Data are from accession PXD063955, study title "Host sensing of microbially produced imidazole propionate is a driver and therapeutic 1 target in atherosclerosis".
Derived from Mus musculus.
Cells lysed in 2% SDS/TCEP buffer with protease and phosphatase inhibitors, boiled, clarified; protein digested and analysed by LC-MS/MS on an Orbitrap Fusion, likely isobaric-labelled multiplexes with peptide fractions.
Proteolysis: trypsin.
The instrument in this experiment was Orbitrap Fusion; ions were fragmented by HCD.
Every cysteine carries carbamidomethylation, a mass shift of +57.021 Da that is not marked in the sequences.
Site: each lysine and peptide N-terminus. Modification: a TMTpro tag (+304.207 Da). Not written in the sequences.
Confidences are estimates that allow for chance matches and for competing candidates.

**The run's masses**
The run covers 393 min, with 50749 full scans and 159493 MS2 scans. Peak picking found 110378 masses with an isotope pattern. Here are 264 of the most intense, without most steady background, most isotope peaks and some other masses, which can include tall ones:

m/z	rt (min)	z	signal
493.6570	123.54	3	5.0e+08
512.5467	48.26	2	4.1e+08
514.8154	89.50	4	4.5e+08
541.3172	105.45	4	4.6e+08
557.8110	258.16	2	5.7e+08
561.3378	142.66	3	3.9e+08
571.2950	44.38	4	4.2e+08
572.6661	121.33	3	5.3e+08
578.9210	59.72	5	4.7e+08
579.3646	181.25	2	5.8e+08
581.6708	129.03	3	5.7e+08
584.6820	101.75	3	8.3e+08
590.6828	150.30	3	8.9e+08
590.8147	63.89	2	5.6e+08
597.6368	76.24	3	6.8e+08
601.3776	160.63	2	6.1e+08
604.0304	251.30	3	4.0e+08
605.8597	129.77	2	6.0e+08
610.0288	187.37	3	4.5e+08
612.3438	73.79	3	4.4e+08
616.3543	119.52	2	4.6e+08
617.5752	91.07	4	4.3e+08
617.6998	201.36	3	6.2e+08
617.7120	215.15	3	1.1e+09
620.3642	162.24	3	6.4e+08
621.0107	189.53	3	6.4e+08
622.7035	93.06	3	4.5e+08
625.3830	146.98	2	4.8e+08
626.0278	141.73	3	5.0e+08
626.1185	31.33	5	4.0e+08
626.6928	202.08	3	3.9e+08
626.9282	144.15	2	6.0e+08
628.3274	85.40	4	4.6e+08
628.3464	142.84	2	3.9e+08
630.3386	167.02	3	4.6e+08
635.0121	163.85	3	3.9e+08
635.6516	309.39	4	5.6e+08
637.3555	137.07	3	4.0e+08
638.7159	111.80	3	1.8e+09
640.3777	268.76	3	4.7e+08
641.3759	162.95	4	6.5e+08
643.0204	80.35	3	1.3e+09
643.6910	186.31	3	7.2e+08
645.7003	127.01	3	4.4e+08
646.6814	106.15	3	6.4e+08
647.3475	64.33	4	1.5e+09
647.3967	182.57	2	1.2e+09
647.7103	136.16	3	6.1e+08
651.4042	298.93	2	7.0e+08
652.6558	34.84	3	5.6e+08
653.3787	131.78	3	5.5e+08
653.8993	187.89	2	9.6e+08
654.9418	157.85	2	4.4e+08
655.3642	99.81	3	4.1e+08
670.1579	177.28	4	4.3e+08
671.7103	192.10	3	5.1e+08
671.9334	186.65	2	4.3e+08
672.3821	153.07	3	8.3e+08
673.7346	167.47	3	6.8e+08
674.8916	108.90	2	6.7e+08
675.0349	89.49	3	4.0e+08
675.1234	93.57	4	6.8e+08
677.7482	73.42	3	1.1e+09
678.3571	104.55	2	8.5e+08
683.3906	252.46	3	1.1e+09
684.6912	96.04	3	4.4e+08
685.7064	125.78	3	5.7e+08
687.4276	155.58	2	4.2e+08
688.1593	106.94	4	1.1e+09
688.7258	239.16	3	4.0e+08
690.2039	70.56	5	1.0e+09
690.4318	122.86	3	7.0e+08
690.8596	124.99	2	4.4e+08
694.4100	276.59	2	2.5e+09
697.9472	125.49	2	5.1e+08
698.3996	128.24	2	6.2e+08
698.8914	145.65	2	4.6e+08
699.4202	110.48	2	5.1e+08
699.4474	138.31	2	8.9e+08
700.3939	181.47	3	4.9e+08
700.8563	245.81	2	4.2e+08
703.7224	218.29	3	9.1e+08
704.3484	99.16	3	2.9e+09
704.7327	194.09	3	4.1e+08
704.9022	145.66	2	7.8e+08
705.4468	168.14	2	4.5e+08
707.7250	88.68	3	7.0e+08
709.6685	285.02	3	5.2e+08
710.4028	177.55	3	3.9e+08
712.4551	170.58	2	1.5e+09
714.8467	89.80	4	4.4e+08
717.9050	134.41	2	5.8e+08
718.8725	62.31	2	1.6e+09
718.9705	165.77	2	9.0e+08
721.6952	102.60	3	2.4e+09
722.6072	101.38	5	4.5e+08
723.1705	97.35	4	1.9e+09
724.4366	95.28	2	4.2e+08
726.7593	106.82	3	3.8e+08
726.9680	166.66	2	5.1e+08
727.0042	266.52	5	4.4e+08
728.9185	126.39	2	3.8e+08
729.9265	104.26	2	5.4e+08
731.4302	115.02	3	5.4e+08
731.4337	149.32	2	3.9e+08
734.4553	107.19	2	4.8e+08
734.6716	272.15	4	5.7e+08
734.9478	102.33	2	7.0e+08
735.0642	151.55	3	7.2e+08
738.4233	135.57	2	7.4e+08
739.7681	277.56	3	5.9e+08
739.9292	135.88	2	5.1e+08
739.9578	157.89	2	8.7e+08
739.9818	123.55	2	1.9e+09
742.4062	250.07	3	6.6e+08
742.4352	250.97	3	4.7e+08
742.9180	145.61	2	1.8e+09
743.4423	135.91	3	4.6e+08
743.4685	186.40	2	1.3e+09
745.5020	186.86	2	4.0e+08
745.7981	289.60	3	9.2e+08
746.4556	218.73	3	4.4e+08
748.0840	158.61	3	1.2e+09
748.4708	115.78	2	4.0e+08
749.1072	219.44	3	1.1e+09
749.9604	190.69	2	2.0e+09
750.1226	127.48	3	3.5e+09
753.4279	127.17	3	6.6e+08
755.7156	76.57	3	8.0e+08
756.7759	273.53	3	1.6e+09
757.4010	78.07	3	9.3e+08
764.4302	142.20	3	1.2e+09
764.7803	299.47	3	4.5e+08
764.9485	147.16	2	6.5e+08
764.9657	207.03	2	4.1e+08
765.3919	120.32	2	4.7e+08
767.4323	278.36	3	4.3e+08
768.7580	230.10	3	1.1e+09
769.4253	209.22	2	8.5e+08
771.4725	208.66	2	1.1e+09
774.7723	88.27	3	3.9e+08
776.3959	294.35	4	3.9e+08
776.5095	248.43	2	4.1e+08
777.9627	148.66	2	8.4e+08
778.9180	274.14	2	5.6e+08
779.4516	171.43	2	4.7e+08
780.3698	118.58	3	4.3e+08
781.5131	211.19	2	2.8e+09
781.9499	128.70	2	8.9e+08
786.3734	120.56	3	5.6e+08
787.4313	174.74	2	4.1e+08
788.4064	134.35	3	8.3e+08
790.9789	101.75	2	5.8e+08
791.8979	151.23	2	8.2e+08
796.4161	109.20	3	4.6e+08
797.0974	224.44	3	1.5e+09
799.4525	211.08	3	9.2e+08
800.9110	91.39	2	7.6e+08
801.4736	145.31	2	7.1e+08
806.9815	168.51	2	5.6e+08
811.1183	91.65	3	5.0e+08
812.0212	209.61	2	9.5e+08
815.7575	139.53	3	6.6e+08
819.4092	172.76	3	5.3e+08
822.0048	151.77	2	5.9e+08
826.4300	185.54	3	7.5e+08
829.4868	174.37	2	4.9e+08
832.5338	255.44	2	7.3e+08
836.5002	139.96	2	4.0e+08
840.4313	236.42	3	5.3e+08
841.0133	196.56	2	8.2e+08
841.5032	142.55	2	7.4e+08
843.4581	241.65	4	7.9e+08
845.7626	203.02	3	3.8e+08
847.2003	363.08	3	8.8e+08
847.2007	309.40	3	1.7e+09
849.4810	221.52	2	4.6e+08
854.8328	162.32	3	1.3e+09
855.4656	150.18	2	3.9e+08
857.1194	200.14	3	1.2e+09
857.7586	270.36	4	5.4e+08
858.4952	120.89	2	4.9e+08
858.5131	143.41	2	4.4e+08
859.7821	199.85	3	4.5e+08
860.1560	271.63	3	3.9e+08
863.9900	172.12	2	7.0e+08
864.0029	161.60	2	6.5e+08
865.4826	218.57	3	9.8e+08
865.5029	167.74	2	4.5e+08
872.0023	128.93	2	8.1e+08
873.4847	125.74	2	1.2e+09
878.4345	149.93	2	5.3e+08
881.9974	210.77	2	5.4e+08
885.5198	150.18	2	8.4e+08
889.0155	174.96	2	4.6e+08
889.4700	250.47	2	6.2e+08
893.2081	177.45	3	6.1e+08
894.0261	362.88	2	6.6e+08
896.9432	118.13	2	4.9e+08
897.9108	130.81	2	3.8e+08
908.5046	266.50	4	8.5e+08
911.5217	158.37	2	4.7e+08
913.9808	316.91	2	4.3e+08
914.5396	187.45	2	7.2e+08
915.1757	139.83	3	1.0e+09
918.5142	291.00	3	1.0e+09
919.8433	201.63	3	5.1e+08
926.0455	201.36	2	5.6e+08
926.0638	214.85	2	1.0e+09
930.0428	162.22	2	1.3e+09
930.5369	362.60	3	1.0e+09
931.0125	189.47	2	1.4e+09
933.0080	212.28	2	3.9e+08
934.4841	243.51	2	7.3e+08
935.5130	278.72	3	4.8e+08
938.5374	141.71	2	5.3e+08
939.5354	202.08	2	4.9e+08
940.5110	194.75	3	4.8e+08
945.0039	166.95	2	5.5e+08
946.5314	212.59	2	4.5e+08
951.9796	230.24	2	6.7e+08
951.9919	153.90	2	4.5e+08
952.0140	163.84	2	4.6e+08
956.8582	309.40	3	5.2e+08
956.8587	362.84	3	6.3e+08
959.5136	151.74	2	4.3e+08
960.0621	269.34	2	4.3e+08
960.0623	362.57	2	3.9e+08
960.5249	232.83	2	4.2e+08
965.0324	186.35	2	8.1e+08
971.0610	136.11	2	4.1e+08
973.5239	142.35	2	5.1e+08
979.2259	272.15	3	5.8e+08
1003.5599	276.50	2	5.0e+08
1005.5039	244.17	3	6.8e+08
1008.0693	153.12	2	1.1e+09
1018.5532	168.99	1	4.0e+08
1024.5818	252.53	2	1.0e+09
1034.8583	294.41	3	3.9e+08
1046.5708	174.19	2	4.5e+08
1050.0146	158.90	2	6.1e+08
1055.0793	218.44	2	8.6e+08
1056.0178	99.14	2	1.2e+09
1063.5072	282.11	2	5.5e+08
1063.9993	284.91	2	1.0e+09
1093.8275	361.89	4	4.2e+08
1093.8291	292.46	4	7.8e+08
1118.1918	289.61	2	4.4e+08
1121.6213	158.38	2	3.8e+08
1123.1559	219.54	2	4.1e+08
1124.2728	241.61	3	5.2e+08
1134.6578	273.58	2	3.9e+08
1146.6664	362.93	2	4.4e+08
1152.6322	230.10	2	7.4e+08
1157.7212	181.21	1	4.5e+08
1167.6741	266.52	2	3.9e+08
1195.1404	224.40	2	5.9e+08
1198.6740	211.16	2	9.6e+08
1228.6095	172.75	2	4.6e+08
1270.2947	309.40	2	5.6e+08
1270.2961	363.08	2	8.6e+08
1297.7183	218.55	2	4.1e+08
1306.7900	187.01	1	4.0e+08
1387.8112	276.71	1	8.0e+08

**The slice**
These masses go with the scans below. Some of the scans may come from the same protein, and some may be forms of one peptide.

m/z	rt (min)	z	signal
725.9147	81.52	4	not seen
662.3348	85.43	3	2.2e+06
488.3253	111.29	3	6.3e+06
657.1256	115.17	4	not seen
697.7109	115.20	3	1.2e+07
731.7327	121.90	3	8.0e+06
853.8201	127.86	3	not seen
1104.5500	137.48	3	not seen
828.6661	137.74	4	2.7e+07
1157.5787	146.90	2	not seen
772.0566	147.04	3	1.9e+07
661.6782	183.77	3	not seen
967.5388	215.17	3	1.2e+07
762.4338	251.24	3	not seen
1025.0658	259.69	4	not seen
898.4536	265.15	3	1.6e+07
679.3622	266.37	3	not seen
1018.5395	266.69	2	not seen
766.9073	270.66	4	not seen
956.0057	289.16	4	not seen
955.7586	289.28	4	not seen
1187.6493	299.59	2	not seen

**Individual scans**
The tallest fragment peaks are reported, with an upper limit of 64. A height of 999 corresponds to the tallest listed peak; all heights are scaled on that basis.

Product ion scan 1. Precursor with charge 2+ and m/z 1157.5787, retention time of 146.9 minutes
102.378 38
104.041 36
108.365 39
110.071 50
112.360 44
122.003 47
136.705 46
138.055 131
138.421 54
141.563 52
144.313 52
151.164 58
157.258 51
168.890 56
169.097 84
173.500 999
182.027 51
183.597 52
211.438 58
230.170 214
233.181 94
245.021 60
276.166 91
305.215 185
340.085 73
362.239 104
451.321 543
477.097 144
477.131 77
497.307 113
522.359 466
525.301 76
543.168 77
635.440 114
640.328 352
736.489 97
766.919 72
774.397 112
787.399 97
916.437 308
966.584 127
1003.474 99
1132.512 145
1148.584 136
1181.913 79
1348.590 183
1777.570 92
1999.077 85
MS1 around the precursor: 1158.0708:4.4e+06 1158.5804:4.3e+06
Rank 1: GYDFESETDTETIAK
Conf.: almost certain, 99%
What each peak is: y1 at 451.32 | y2 at 522.36 | y3 at 635.44 | y4 at 736.49 | y6 at 966.58 | b1 at 362.24 | b2 at 525.30 | b3 at 640.33 | b4 at 787.40 | b5 at 916.44 | b6 at 1003.47 | b7 at 1132.51 | b9 at 1348.59 | a2 at 497.31 | precursor-H2O++ at 1148.58 | intact tag at 305.22

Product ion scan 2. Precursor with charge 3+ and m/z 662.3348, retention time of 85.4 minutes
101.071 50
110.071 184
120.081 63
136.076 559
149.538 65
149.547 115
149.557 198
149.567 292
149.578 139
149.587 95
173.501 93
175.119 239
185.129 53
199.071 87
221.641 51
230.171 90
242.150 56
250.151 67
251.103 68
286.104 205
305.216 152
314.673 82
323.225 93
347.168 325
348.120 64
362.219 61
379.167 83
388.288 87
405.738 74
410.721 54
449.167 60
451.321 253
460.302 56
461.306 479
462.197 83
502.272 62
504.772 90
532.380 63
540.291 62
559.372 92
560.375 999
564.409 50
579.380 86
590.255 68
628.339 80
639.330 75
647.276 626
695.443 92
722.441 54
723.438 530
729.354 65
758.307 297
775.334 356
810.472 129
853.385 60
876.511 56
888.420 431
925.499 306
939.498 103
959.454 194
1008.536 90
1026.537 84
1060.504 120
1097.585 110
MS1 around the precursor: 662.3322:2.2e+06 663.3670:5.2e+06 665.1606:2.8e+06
Rank 1: GVVYSDTALQGQDGDR
Conf.: almost certain, 99%
What each peak is: y1 at 175.12 | y3 at 347.17 | y4 at 462.20 | y5 at 590.26 | y6 at 647.28 | y7 at 775.33 | y8 at 888.42 | y9 at 959.45 | y10 at 1060.50 | b2 at 461.31 | b3 at 560.38 | b4 at 723.44 | b5 at 810.47 | b6 at 925.50 | b7 at 1026.54 | b8 at 1097.59 | y7-NH3 at 758.31 | y7-H2O++ at 379.17 | b7-H2O at 1008.54 | a3 at 532.38 | a4 at 695.44 | int AL at 185.13 | int LQ at 242.15 | int YS at 251.10 | imm. Q at 101.07 | imm. Y at 136.08 | intact tag at 305.22

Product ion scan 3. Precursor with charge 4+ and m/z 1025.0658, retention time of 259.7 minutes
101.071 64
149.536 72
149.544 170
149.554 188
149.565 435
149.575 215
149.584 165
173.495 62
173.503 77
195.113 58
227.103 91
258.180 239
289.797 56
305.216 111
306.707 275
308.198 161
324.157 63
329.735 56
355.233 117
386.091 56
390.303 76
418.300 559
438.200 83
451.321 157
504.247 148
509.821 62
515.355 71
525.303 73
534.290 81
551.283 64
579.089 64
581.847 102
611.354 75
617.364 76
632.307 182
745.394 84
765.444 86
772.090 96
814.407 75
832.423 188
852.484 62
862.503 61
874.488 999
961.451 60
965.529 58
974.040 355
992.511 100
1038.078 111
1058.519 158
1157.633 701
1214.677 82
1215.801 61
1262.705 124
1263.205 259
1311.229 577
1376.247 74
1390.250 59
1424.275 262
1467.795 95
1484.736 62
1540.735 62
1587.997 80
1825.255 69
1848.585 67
Rank 1: LPPPPDQLSPEPPLPAAQPLTSASTLTRPEVPQPPR with an M+1 precursor
Conf.: highly likely, 90%
What each peak is: y18++ at 974.04 | y19++ at 1038.08 | y22++ at 1157.63 | y22+++ at 772.09 | y24++ at 1262.71 | y25++ at 1311.23 | y25+++ at 874.49 | y27++ at 1424.28 | y28++ at 1467.80 | b1 at 418.30 | b2 at 515.36 | y18-NH3++ at 965.53 | a1 at 390.30 | int PP at 195.11 | int PE at 227.10 | int PPL at 308.20 | int PEP at 324.16 | int PPDQ at 438.20 | int PPPPD at 504.25 | int PPDQL at 551.28 | int PPPPDQ at 632.31 | imm. Q at 101.07 | intact tag at 305.22 | y24++ M+1 at 1263.21

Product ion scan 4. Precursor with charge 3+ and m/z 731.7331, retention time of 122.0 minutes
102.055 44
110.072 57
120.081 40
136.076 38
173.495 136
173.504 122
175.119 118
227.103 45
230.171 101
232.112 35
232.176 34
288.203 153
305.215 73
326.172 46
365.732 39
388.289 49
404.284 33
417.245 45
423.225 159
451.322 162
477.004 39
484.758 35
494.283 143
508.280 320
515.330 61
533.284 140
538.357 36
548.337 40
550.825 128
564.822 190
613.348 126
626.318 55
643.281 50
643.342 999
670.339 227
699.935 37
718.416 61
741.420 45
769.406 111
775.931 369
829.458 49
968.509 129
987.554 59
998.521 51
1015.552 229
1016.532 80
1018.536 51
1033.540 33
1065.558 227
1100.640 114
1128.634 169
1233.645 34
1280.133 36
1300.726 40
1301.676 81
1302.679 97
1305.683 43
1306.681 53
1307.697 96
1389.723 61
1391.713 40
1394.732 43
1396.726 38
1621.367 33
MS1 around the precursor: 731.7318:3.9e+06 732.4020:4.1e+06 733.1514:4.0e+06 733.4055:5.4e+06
Rank 1: RAPEQELPPLDPEEIR
Conf.: almost certain, 99%
What each peak is: y1 at 175.12 | y2 at 288.20 | y3 at 417.25 | y5 at 643.34 | y8 at 968.51 | y8++ at 484.76 | y9 at 1065.56 | y9++ at 533.28 | y11 at 1307.70 | b6 at 1015.55 | b6++ at 508.28 | b7 at 1128.63 | b7++ at 564.82 | b8++ at 613.35 | b10++ at 718.42 | b11++ at 775.93 | y5-NH3 at 626.32 | b2-NH3 at 515.33 | b4-NH3 at 741.42 | b6-NH3 at 998.52 | a6 at 987.55 | a7 at 1100.64 | int PE at 227.10 | int PLD at 326.17 | int PPLD at 423.23 | imm. E at 102.06 | intact tag at 305.22

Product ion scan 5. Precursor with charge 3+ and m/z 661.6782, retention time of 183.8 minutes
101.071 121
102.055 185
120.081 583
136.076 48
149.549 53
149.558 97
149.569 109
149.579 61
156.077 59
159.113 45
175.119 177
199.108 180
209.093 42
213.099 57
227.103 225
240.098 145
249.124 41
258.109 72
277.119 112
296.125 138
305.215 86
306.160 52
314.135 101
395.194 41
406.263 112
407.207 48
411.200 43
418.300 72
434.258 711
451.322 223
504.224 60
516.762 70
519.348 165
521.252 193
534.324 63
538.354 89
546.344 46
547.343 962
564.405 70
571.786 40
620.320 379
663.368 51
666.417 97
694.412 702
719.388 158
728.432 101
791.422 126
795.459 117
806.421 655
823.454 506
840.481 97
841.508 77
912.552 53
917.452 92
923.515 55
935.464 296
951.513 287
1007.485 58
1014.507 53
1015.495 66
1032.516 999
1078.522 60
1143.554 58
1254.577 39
Rank 1: EIFEQPESVVNTMR
Conf.: almost certain, 99%
What each peak is: y1 at 175.12 | y2 at 306.16 | y3 at 407.21 | y4 at 521.25 | y5 at 620.32 | y6 at 719.39 | y7 at 806.42 | y8 at 935.46 | y9 at 1032.52 | y9++ at 516.76 | b1 at 434.26 | b2 at 547.34 | b3 at 694.41 | b4 at 823.45 | b5 at 951.51 | y4-NH3 at 504.22 | y8-H2O at 917.45 | y9-H2O at 1014.51 | y9-NH3 at 1015.50 | y10-NH3 at 1143.55 | y10-H2O++ at 571.79 | a1 at 406.26 | a2 at 519.35 | a3 at 666.42 | a4 at 795.46 | a5 at 923.52 | int PE-CO at 199.11 | int PE-H2O at 209.09 | int PE at 227.10 | int EQ-H2O at 240.10 | int FE-CO at 249.12 | int EQ at 258.11 | int FE at 277.12 | int PES-H2O at 296.13 | int PES at 314.14 | imm. Q at 101.07 | imm. E at 102.06 | imm. F at 120.08 | intact tag at 305.22

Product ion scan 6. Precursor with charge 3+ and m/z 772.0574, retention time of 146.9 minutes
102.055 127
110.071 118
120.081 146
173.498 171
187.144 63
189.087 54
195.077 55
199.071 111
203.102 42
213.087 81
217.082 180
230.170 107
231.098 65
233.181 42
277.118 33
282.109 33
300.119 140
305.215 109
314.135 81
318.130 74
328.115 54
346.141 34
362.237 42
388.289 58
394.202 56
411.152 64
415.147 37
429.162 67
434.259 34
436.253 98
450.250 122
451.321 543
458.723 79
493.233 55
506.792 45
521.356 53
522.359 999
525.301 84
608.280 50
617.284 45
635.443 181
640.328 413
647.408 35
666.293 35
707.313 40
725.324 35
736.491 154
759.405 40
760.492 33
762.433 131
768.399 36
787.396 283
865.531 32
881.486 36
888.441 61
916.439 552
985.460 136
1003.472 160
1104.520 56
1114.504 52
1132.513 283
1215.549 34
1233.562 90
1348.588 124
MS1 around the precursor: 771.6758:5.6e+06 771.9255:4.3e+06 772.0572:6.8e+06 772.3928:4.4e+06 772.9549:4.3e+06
The same neutral mass as scan 1, at another charge and at about the same time. Recurring here: scan 1's b5, b6, b7, b9, y1, y2, y3 and y4.
Rank 1: GYDFESETDTETIAK
Conf.: almost certain, 99%
What each peak is: y1 at 451.32 | y2 at 522.36 | y3 at 635.44 | y4 at 736.49 | y5 at 865.53 | b1 at 362.24 | b2 at 525.30 | b3 at 640.33 | b4 at 787.40 | b5 at 916.44 | b6 at 1003.47 | b7 at 1132.51 | b8 at 1233.56 | b9 at 1348.59 | b6-H2O at 985.46 | b7-H2O at 1114.50 | b8-H2O at 1215.55 | a4 at 759.41 | a5 at 888.44 | a7 at 1104.52 | int ES-CO at 189.09 | int ES-H2O at 199.07 | int ET-CO at 203.10 | int ET-H2O at 213.09 | int ES at 217.08 | int ET at 231.10 | int FE at 277.12 | int SET-H2O at 300.12 | int SET at 318.13 | imm. E at 102.06 | imm. F at 120.08 | intact tag at 305.22

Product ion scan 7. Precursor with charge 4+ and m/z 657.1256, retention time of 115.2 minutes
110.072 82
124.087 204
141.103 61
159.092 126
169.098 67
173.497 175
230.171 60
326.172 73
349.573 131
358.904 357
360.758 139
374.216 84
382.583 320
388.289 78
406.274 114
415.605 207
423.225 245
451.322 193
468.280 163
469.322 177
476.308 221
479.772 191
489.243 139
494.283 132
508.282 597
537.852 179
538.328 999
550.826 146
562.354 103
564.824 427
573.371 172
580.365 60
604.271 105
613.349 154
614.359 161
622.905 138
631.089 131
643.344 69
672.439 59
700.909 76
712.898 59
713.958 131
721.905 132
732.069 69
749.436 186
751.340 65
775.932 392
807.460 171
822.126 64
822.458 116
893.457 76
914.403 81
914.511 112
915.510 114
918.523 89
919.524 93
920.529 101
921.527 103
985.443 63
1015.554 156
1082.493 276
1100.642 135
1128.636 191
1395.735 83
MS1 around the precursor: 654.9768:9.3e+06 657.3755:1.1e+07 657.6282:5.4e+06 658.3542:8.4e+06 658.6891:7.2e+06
Against scan 4, the neutral mass is about 432.30 Da heavier. Shared peaks include scan 4's b6, b6++, b7, b7++, b8++ and b11++. Moved by the same mass, divided by the ion's charge: scan 4's y8++ to 700.91 (y9++ here), y9++ to 749.44 (y10++ here).
Rank 1: RAPEQELPPLDPEEIRK
Conf.: highly likely, 90%
What each peak is: y1 at 451.32 | y3++ at 360.76 | y6++ at 538.33 | y9++ at 700.91 | y10++ at 749.44 | b6 at 1015.55 | b6++ at 508.28 | b7 at 1128.64 | b7++ at 564.82 | b8++ at 613.35 | b11++ at 775.93 | a7 at 1100.64 | int PLD at 326.17 | int PPLD at 423.23

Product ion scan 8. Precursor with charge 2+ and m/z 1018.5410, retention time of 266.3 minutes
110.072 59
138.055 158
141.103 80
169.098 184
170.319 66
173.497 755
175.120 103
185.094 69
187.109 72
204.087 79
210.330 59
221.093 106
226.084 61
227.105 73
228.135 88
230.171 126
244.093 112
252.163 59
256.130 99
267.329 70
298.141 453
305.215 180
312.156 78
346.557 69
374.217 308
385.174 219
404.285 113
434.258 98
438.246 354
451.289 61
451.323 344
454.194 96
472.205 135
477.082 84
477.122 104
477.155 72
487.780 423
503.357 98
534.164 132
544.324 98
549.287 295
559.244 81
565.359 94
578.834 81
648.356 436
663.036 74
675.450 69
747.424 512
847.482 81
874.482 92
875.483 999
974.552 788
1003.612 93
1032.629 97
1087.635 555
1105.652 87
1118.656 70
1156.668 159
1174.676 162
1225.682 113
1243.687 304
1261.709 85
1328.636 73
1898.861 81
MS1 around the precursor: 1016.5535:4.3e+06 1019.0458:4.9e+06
Rank 1: EDVVQVLSSPAESSSVV
Conf.: almost certain, 99%
What each peak is: b1 at 434.26 | b2 at 549.29 | b3 at 648.36 | b4 at 747.42 | b5 at 875.48 | b6 at 974.55 | b7 at 1087.64 | b8 at 1174.68 | b9 at 1261.71 | b8-H2O at 1156.67 | b9-H2O at 1243.69 | int SPA at 256.13 | int PAE at 298.14 | int SPAE at 385.17 | int PAESS at 472.21 | intact tag at 305.22

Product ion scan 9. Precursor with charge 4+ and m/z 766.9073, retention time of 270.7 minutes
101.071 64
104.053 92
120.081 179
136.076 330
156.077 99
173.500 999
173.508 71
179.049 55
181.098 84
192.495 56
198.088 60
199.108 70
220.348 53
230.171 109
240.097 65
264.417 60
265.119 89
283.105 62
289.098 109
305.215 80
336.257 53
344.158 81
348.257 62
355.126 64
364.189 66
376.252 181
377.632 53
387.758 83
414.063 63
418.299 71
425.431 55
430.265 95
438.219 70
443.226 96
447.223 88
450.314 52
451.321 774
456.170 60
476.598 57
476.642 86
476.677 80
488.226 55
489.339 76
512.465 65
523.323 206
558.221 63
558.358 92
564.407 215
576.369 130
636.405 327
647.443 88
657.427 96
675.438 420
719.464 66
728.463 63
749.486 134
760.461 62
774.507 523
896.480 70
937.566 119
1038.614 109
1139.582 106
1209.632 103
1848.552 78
Rank 1: ALSVVYTPTFCQLACGQDGQLK
Conf.: almost certain, 99%
What each peak is: y1 at 451.32 | y2 at 564.41 | y4 at 749.49 | y8 at 1209.63 | b1 at 376.25 | b2 at 489.34 | b3 at 576.37 | b4 at 675.44 | b5 at 774.51 | b6 at 937.57 | b7 at 1038.61 | b3-H2O at 558.36 | b4-H2O at 657.43 | a1 at 348.26 | a4 at 647.44 | int TP-H2O at 181.10 | int TP at 199.11 | int YT at 265.12 | int CQ at 289.10 | int VYT at 364.19 | int TPTF at 447.22 | imm. Q at 101.07 | imm. F at 120.08 | imm. Y at 136.08 | intact tag at 305.22

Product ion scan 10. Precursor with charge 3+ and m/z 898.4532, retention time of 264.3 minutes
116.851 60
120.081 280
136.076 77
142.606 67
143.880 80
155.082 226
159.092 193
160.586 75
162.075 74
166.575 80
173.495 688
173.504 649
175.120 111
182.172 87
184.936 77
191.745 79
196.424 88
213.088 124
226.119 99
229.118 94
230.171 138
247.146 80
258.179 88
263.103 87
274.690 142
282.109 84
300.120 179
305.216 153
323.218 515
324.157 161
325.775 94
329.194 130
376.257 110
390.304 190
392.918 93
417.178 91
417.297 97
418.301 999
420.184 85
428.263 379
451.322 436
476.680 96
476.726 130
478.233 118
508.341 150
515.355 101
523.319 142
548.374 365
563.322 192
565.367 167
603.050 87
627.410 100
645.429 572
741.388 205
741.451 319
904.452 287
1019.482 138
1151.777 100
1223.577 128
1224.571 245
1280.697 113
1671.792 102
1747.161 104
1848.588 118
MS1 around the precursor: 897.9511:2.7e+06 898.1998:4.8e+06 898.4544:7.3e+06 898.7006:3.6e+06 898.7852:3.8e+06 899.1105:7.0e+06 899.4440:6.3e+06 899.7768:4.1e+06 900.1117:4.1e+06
Rank 1: LPPEPGLPDSYGFDYPTDVGPR
Conf.: highly likely, 90%
What each peak is: y1 at 175.12 | y3 at 329.19 | y4 at 428.26 | y7 at 741.39 | y8 at 904.45 | y9 at 1019.48 | y11 at 1223.58 | b1 at 418.30 | b2 at 515.36 | b4 at 741.45 | a1 at 390.30 | int PDS-H2O at 282.11 | int PDS at 300.12 | int PPE at 324.16 | int PPEPG at 478.23 | imm. F at 120.08 | imm. Y at 136.08 | intact tag at 305.22

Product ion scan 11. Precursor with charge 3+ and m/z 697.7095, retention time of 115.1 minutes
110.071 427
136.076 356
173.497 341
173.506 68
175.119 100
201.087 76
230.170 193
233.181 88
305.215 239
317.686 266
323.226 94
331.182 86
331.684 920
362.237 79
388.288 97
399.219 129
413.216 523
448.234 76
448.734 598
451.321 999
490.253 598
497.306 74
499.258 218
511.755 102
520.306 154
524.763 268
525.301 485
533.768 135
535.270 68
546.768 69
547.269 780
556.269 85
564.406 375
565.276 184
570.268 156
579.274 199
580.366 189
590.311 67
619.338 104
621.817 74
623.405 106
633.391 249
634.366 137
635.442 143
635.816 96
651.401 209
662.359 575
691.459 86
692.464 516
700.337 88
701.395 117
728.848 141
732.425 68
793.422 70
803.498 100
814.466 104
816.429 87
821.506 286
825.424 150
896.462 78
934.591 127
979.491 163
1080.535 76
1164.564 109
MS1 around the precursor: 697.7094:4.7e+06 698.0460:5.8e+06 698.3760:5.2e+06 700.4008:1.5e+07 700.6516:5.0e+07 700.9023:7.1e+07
Rank 1: GYHYATCLEGALK
Conf.: almost certain, 99%
What each peak is: y1 at 451.32 | y2 at 564.41 | y3 at 635.44 | y4 at 692.46 | y5 at 821.51 | y6 at 934.59 | b1 at 362.24 | b2 at 525.30 | b3 at 662.36 | b3++ at 331.68 | b4 at 825.42 | b4++ at 413.22 | b5 at 896.46 | b5++ at 448.73 | b6++ at 499.26 | b7++ at 579.27 | b8++ at 635.82 | b9++ at 700.34 | b10++ at 728.85 | y5-H2O at 803.50 | b6-H2O at 979.49 | b6-H2O++ at 490.25 | b7-H2O++ at 570.27 | a2 at 497.31 | a3 at 634.37 | imm. H at 110.07 | imm. Y at 136.08 | intact tag at 305.22

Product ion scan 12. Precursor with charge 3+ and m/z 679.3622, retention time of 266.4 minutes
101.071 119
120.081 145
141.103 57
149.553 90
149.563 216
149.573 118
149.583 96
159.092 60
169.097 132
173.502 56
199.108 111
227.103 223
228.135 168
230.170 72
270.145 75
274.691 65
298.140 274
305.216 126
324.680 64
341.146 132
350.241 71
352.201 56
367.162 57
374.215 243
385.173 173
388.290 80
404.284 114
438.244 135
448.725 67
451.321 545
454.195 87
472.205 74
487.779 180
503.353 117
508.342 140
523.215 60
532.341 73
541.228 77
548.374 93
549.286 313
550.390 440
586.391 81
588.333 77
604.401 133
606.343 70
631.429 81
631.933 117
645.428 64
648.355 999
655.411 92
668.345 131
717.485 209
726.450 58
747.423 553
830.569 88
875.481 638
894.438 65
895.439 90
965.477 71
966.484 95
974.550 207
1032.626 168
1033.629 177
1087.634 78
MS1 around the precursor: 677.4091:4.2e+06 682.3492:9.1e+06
The same neutral mass as scan 8, in a different charge state and at about the same time. Recurring here: scan 8's b2, b3, b4, b5, b6 and b7.
Rank 1: EDVVQVLSSPAESSSVV
Conf.: highly likely, 90%
What each peak is: b2 at 549.29 | b3 at 648.36 | b4 at 747.42 | b5 at 875.48 | b6 at 974.55 | b7 at 1087.63 | int PAE at 298.14 | int SPAE at 385.17 | int PAESS at 472.21 | imm. Q at 101.07 | intact tag at 305.22
Further peaks fit a co-eluting peptide: MMTPEALTEAFGK (3+, m/z 678.70): y1 at 451.32 | y2 at 508.34 | y3 at 655.41 | b3 at 668.35 | y4 at 726.45 | b5 at 894.44 | b6 at 965.48

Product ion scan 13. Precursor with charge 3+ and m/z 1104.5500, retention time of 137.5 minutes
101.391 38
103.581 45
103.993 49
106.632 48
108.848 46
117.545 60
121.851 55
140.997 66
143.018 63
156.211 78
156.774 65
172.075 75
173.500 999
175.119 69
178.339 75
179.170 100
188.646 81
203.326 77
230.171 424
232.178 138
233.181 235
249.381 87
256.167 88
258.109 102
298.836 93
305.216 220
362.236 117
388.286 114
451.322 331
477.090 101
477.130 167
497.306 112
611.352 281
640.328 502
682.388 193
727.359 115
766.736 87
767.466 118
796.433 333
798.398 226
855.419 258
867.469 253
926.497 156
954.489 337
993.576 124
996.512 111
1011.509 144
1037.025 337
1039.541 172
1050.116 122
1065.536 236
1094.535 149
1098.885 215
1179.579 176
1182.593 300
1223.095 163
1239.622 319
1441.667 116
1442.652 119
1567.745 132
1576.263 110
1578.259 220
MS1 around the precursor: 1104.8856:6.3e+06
Rank 1: GYDSAGVGLDGGNDKDWEANACK
Conf.: almost certain, 99%
What each peak is: y1 at 451.32 | y2 at 611.35 | y3 at 682.39 | y4 at 796.43 | y5 at 867.47 | y6 at 996.51 | y7 at 1182.59 | y13++ at 1037.03 | y14++ at 1094.54 | y16++ at 1179.58 | b1 at 362.24 | b3 at 640.33 | b4 at 727.36 | b5 at 798.40 | b6 at 855.42 | b7 at 954.49 | b8 at 1011.51 | b10 at 1239.62 | b16++ at 1065.54 | b18++ at 1223.10 | a2 at 497.31 | a7 at 926.50 | precursor-NH3+++ at 1098.89 | intact tag at 305.22

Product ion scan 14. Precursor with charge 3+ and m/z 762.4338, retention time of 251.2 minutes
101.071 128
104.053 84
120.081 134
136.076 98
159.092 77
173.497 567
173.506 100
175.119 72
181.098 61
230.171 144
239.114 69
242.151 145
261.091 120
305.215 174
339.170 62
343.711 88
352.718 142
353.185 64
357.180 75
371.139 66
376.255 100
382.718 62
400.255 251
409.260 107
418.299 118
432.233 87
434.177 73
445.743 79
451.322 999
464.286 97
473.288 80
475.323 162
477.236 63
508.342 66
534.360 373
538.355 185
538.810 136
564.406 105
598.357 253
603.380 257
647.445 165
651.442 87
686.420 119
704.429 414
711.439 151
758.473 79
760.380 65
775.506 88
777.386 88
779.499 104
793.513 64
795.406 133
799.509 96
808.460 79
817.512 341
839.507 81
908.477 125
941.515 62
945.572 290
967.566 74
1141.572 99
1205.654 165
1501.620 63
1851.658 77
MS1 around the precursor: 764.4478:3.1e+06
Rank 1: AVQTLQMELQQIM[Oxidation]K
Conf.: almost certain, 99%
What each peak is: y1 at 451.32 | y2 at 598.36 | y3 at 711.44 | y4 at 839.51 | y5 at 967.57 | b1 at 376.26 | b2 at 475.32 | b3 at 603.38 | b4 at 704.43 | b5 at 817.51 | b6 at 945.57 | b8 at 1205.65 | y2-CH4SO at 534.36 | y3-CH4SO at 647.45 | y4-CH4SO at 775.51 | b4-H2O at 686.42 | b5-H2O at 799.51 | imm. Q at 101.07 | imm. M at 104.05 | intact tag at 305.22

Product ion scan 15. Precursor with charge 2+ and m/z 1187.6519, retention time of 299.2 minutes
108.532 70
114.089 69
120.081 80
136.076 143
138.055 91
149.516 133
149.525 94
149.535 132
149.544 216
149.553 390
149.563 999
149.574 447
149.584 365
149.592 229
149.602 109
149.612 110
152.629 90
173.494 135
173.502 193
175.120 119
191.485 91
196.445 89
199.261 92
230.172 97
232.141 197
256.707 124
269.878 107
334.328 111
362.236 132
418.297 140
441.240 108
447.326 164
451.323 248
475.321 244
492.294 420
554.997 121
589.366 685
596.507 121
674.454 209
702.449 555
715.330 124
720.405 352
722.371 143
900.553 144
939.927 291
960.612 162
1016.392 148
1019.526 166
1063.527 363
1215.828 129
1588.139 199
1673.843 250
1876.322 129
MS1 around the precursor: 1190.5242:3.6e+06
Rank 1: GINLPTPTGLSPSDLDAFVR
Conf.: highly likely, 90%
What each peak is: y1 at 175.12 | y4 at 492.29 | y6 at 720.41 | y9 at 1019.53 | b1 at 362.24 | b2 at 475.32 | b3 at 589.37 | b4 at 702.45 | b6 at 900.55 | a2 at 447.33 | a4 at 674.45 | imm. F at 120.08

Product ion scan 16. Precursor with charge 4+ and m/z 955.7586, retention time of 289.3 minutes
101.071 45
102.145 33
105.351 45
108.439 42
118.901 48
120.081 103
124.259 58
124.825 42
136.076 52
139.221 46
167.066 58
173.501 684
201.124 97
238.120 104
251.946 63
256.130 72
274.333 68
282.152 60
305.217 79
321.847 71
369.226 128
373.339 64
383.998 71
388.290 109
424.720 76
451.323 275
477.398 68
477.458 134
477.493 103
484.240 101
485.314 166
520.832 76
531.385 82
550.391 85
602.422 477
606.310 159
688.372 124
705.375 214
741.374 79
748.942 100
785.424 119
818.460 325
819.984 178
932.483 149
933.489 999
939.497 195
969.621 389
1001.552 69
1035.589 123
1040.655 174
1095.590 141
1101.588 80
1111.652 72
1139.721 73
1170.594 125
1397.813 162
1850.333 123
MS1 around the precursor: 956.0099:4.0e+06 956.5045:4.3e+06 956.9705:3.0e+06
Rank 1: EGDVLDPASLDTLSTTDFAAVEEVAPAKPPR
Conf.: highly likely, 90%
What each peak is: y3 at 369.23 | y6 at 969.62 | y6++ at 485.31 | y7 at 1040.66 | y7++ at 520.83 | y8 at 1139.72 | y10 at 1397.81 | y11++ at 748.94 | y13++ at 819.98 | y16++ at 1001.55 | y18++ at 1095.59 | b3 at 606.31 | b4 at 705.38 | b5 at 818.46 | b6 at 933.49 | b8 at 1101.59 | b9-H2O at 1170.59 | int SL at 201.12 | int PAS-H2O at 238.12 | int PAS at 256.13 | int PASLD at 484.24 | imm. F at 120.08 | intact tag at 305.22

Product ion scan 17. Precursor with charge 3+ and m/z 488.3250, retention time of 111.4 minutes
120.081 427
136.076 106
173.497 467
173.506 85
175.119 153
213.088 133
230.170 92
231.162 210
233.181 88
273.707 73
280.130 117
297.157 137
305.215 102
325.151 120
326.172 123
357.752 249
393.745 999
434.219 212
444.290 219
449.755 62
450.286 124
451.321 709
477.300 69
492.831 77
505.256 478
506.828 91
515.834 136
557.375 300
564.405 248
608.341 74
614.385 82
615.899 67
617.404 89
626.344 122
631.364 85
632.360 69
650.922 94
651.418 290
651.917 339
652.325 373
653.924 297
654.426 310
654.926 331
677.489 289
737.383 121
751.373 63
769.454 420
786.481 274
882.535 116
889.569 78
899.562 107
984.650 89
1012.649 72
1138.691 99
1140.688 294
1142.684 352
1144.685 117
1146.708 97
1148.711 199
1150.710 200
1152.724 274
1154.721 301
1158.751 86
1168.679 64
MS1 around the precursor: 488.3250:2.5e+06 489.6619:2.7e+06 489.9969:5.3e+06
Rank 1: RLPDLIK
Conf.: almost certain, 99%
What each peak is: y1 at 451.32 | y2 at 564.41 | y3 at 677.49 | y5 at 889.57 | b1++ at 231.16 | b4 at 786.48 | b4++ at 393.75 | b5 at 899.56 | b5++ at 450.29 | b6 at 1012.65 | b6++ at 506.83 | y6-H2O at 984.65 | y6-H2O++ at 492.83 | b2-NH3 at 557.38 | b3-NH3 at 654.43 | b4-NH3 at 769.45 | b5-NH3 at 882.54 | int LPD at 326.17 | intact tag at 305.22

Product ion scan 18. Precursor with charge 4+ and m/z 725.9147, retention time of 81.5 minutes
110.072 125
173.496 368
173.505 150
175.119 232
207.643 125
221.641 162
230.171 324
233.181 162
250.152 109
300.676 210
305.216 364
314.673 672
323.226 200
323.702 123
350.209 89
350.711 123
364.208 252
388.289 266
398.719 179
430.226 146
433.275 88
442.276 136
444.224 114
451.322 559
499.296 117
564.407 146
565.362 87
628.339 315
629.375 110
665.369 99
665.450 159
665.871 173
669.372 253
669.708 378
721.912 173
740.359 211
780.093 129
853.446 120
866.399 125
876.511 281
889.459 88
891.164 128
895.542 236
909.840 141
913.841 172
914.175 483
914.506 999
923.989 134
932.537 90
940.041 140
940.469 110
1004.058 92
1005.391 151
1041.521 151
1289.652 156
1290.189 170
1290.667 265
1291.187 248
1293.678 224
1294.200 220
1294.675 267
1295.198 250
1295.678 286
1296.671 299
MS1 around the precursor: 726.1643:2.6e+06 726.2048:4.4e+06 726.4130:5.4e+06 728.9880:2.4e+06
Rank 1: QGRPVVICDKEDTETIK
Conf.: highly likely, 90%
What each peak is: y1 at 451.32 | y2 at 564.41 | y3 at 665.45 | y5 at 895.54 | y10++ at 923.99 | b1 at 433.28 | b3++ at 323.70 | b9++ at 665.37 | b12+++ at 669.37 | b3-NH3 at 629.38 | intact tag at 305.22 | b12+++ M+1 at 669.71

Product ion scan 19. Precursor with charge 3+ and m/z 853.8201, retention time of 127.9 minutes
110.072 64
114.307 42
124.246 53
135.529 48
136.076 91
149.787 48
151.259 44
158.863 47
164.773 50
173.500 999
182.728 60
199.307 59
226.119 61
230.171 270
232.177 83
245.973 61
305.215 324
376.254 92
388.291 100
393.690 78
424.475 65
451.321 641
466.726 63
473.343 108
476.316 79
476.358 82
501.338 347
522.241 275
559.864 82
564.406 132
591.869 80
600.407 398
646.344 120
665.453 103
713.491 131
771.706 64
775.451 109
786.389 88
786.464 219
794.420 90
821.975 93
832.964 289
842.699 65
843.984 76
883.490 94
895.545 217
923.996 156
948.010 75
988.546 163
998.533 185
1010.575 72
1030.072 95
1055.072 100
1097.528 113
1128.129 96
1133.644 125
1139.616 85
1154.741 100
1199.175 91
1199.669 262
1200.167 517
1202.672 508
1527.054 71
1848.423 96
Relative to scan 18, the neutral mass is about 341.19 Da lighter. Recurring here: that scan's y1, y2, y3, y5 and y10++.
Rank 1: PVVICDKEDTETIK
Conf.: almost certain, 99%
What each peak is: y1 at 451.32 | y2 at 564.41 | y3 at 665.45 | y5 at 895.55 | y6 at 1010.58 | y7 at 1139.62 | y8++ at 786.46 | y9++ at 843.98 | y10++ at 924.00 | y12++ at 1030.07 | b2 at 501.34 | b3 at 600.41 | b4 at 713.49 | b6 at 988.55 | b8++ at 775.45 | b9++ at 832.96 | b10++ at 883.49 | b11++ at 948.01 | b12++ at 998.53 | b13++ at 1055.07 | a2 at 473.34 | intact tag at 305.22

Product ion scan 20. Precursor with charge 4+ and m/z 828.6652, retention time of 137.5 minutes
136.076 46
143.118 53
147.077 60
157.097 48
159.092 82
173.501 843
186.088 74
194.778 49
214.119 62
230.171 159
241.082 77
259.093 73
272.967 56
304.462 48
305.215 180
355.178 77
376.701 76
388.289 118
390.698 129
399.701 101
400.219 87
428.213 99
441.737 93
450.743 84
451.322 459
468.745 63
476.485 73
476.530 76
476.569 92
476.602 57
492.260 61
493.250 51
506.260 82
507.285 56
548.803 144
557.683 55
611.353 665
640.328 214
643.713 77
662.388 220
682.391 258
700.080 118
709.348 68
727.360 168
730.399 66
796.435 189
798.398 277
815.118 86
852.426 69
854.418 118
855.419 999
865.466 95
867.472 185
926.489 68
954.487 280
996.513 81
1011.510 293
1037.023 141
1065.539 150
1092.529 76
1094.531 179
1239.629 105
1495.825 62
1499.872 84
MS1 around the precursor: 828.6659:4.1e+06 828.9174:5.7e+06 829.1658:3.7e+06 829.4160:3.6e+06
Same neutral mass as scan 13, in a different charge state and at about the same time. The peaks in common include scan 13's y1, y2, y3, y4, y5, y6, y13++ and y14++.
Rank 1: GYDSAGVGLDGGNDKDWEANACK
Conf.: almost certain, 99%
What each peak is: y1 at 451.32 | y2 at 611.35 | y3 at 682.39 | y4 at 796.44 | y5 at 867.47 | y6 at 996.51 | y9++ at 865.47 | y13++ at 1037.02 | y14++ at 1094.53 | b3 at 640.33 | b4 at 727.36 | b5 at 798.40 | b6 at 855.42 | b7 at 954.49 | b8 at 1011.51 | b10 at 1239.63 | b16++ at 1065.54 | b2-H2O at 507.29 | b4-H2O at 709.35 | a7 at 926.49 | int GV at 157.10 | int AN at 186.09 | int GVG at 214.12 | imm. Y at 136.08 | imm. W at 159.09 | intact tag at 305.22

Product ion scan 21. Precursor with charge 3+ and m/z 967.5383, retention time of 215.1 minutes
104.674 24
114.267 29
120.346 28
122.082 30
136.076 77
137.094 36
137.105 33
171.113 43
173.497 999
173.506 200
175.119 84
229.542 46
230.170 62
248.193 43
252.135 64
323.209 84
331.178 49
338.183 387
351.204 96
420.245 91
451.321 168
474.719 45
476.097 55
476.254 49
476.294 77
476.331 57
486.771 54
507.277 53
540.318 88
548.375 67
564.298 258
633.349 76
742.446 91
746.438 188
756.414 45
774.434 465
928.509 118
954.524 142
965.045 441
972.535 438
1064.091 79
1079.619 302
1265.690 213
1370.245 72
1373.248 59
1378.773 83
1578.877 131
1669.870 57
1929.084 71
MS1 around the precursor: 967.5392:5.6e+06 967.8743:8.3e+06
Rank 1: DSGPLPTPPGVSLLGEPPKDYR
Conf.: almost certain, 99%
What each peak is: y1 at 175.12 | y2 at 338.18 | y6 at 1079.62 | y6++ at 540.32 | y8 at 1265.69 | y8++ at 633.35 | y9 at 1378.77 | y10++ at 746.44 | y11 at 1578.88 | y15 at 1929.08 | y15++ at 965.05 | y17++ at 1064.09 | b1 at 420.25 | b2 at 507.28 | b3 at 564.30 | b5 at 774.43 | b7 at 972.54 | b5-H2O at 756.41 | b7-H2O at 954.52 | int LG at 171.11 | int PPG at 252.14 | int PPGV at 351.20 | int PPKD at 742.45 | imm. Y at 136.08

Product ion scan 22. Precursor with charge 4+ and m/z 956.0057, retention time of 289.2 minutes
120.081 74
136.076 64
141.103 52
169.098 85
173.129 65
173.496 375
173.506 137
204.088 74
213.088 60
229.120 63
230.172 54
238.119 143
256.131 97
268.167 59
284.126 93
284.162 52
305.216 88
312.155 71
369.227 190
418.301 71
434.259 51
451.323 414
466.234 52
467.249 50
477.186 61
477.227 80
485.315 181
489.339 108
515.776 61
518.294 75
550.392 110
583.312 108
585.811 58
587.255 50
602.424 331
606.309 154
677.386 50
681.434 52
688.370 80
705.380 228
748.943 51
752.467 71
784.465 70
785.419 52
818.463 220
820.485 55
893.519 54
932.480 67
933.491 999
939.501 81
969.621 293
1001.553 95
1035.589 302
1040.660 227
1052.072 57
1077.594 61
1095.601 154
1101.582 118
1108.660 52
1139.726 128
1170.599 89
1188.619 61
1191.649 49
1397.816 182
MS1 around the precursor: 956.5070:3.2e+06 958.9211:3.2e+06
Rank 1: EGDVLDPASLDTLSTTDFAAVEEVAPAKPPR with an M+1 precursor
Conf.: almost certain, 99%
What each peak is: y3 at 369.23 | y6 at 969.62 | y6++ at 485.32 | y7 at 1040.66 | y8 at 1139.73 | y10 at 1397.82 | y11++ at 748.94 | y12++ at 784.47 | y14++ at 893.52 | y16++ at 1001.55 | y17++ at 1052.07 | y18++ at 1095.60 | b1 at 434.26 | b3 at 606.31 | b4 at 705.38 | b5 at 818.46 | b6 at 933.49 | b8 at 1101.58 | b9 at 1188.62 | b9-H2O at 1170.60 | a4 at 677.39 | int PA-CO at 141.10 | int PA at 169.10 | int DP at 213.09 | int LD at 229.12 | int PAS-H2O at 238.12 | int PAS at 256.13 | int VAP at 268.17 | int DPA at 284.13 | imm. F at 120.08 | intact tag at 305.22

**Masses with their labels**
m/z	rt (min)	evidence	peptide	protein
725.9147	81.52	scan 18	QGRPVVICDKEDTETIK	Gfpt1
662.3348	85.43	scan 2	GVVYSDTALQGQDGDR	Nradd
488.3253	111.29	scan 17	RLPDLIK	Gfpt1
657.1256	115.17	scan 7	RAPEQELPPLDPEEIRK	Raver1
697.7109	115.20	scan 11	GYHYATCLEGALK	Gfpt1
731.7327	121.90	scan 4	RAPEQELPPLDPEEIR	Raver1
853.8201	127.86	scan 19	PVVICDKEDTETIK	Gfpt1
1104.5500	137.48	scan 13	GYDSAGVGLDGGNDKDWEANACK	Gfpt1
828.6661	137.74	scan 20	GYDSAGVGLDGGNDKDWEANACK	Gfpt1
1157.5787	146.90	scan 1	GYDFESETDTETIAK	Gfpt1
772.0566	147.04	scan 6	GYDFESETDTETIAK	Gfpt1
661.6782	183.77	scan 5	EIFEQPESVVNTMR	Gfpt1
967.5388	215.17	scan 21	DSGPLPTPPGVSLLGEPPKDYR	Raver1
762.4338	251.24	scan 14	AVQTLQMELQQIM[Oxidation]K	Gfpt1
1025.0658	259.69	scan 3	LPPPPDQLSPEPPLPAAQPLTSASTLTRPEVPQPPR with an M+1 precursor	Cc2d1a
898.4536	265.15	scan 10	LPPEPGLPDSYGFDYPTDVGPR	Raver1
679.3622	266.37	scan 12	EDVVQVLSSPAESSSVV	Nradd
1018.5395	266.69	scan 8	EDVVQVLSSPAESSSVV	Nradd
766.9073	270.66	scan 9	ALSVVYTPTFCQLACGQDGQLK	Raver1
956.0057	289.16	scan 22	EGDVLDPASLDTLSTTDFAAVEEVAPAKPPR with an M+1 precursor	Wdr44
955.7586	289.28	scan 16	EGDVLDPASLDTLSTTDFAAVEEVAPAKPPR	Wdr44
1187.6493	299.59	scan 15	GINLPTPTGLSPSDLDAFVR	Cc2d1a

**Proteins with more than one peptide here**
- Scans 1, 5, 6, 11, 13, 14, 17, 18, 19 and 20: 8 peptides of Glutamine--fructose-6-phosphate aminotransferase [isomerizing] 1 (Gfpt1, P47856). These scans cover residues 34-56, 140-154, 321-334, 344-357, 528-534, 562-574 and 629-645 of its 697 residues.
- Scans 2, 8 and 12: 2 peptides of Death domain-containing membrane protein NRADD (Nradd, Q8CJ26). These scans cover residues 8-23 and 212-228 of its 228 residues.
- Scans 3 and 15: 2 peptides of Coiled-coil and C2 domain-containing protein 1A (Cc2d1a, Q8K1A6). These scans cover residues 304-339 and 657-676 of its 943 residues.
- Scans 4, 7, 9, 10 and 21: 5 peptides of Ribonucleoprotein PTB-binding 1 (Raver1, Q9CW46). These scans cover residues 30-46, 241-262, 488-509 and 583-604 of its 748 residues.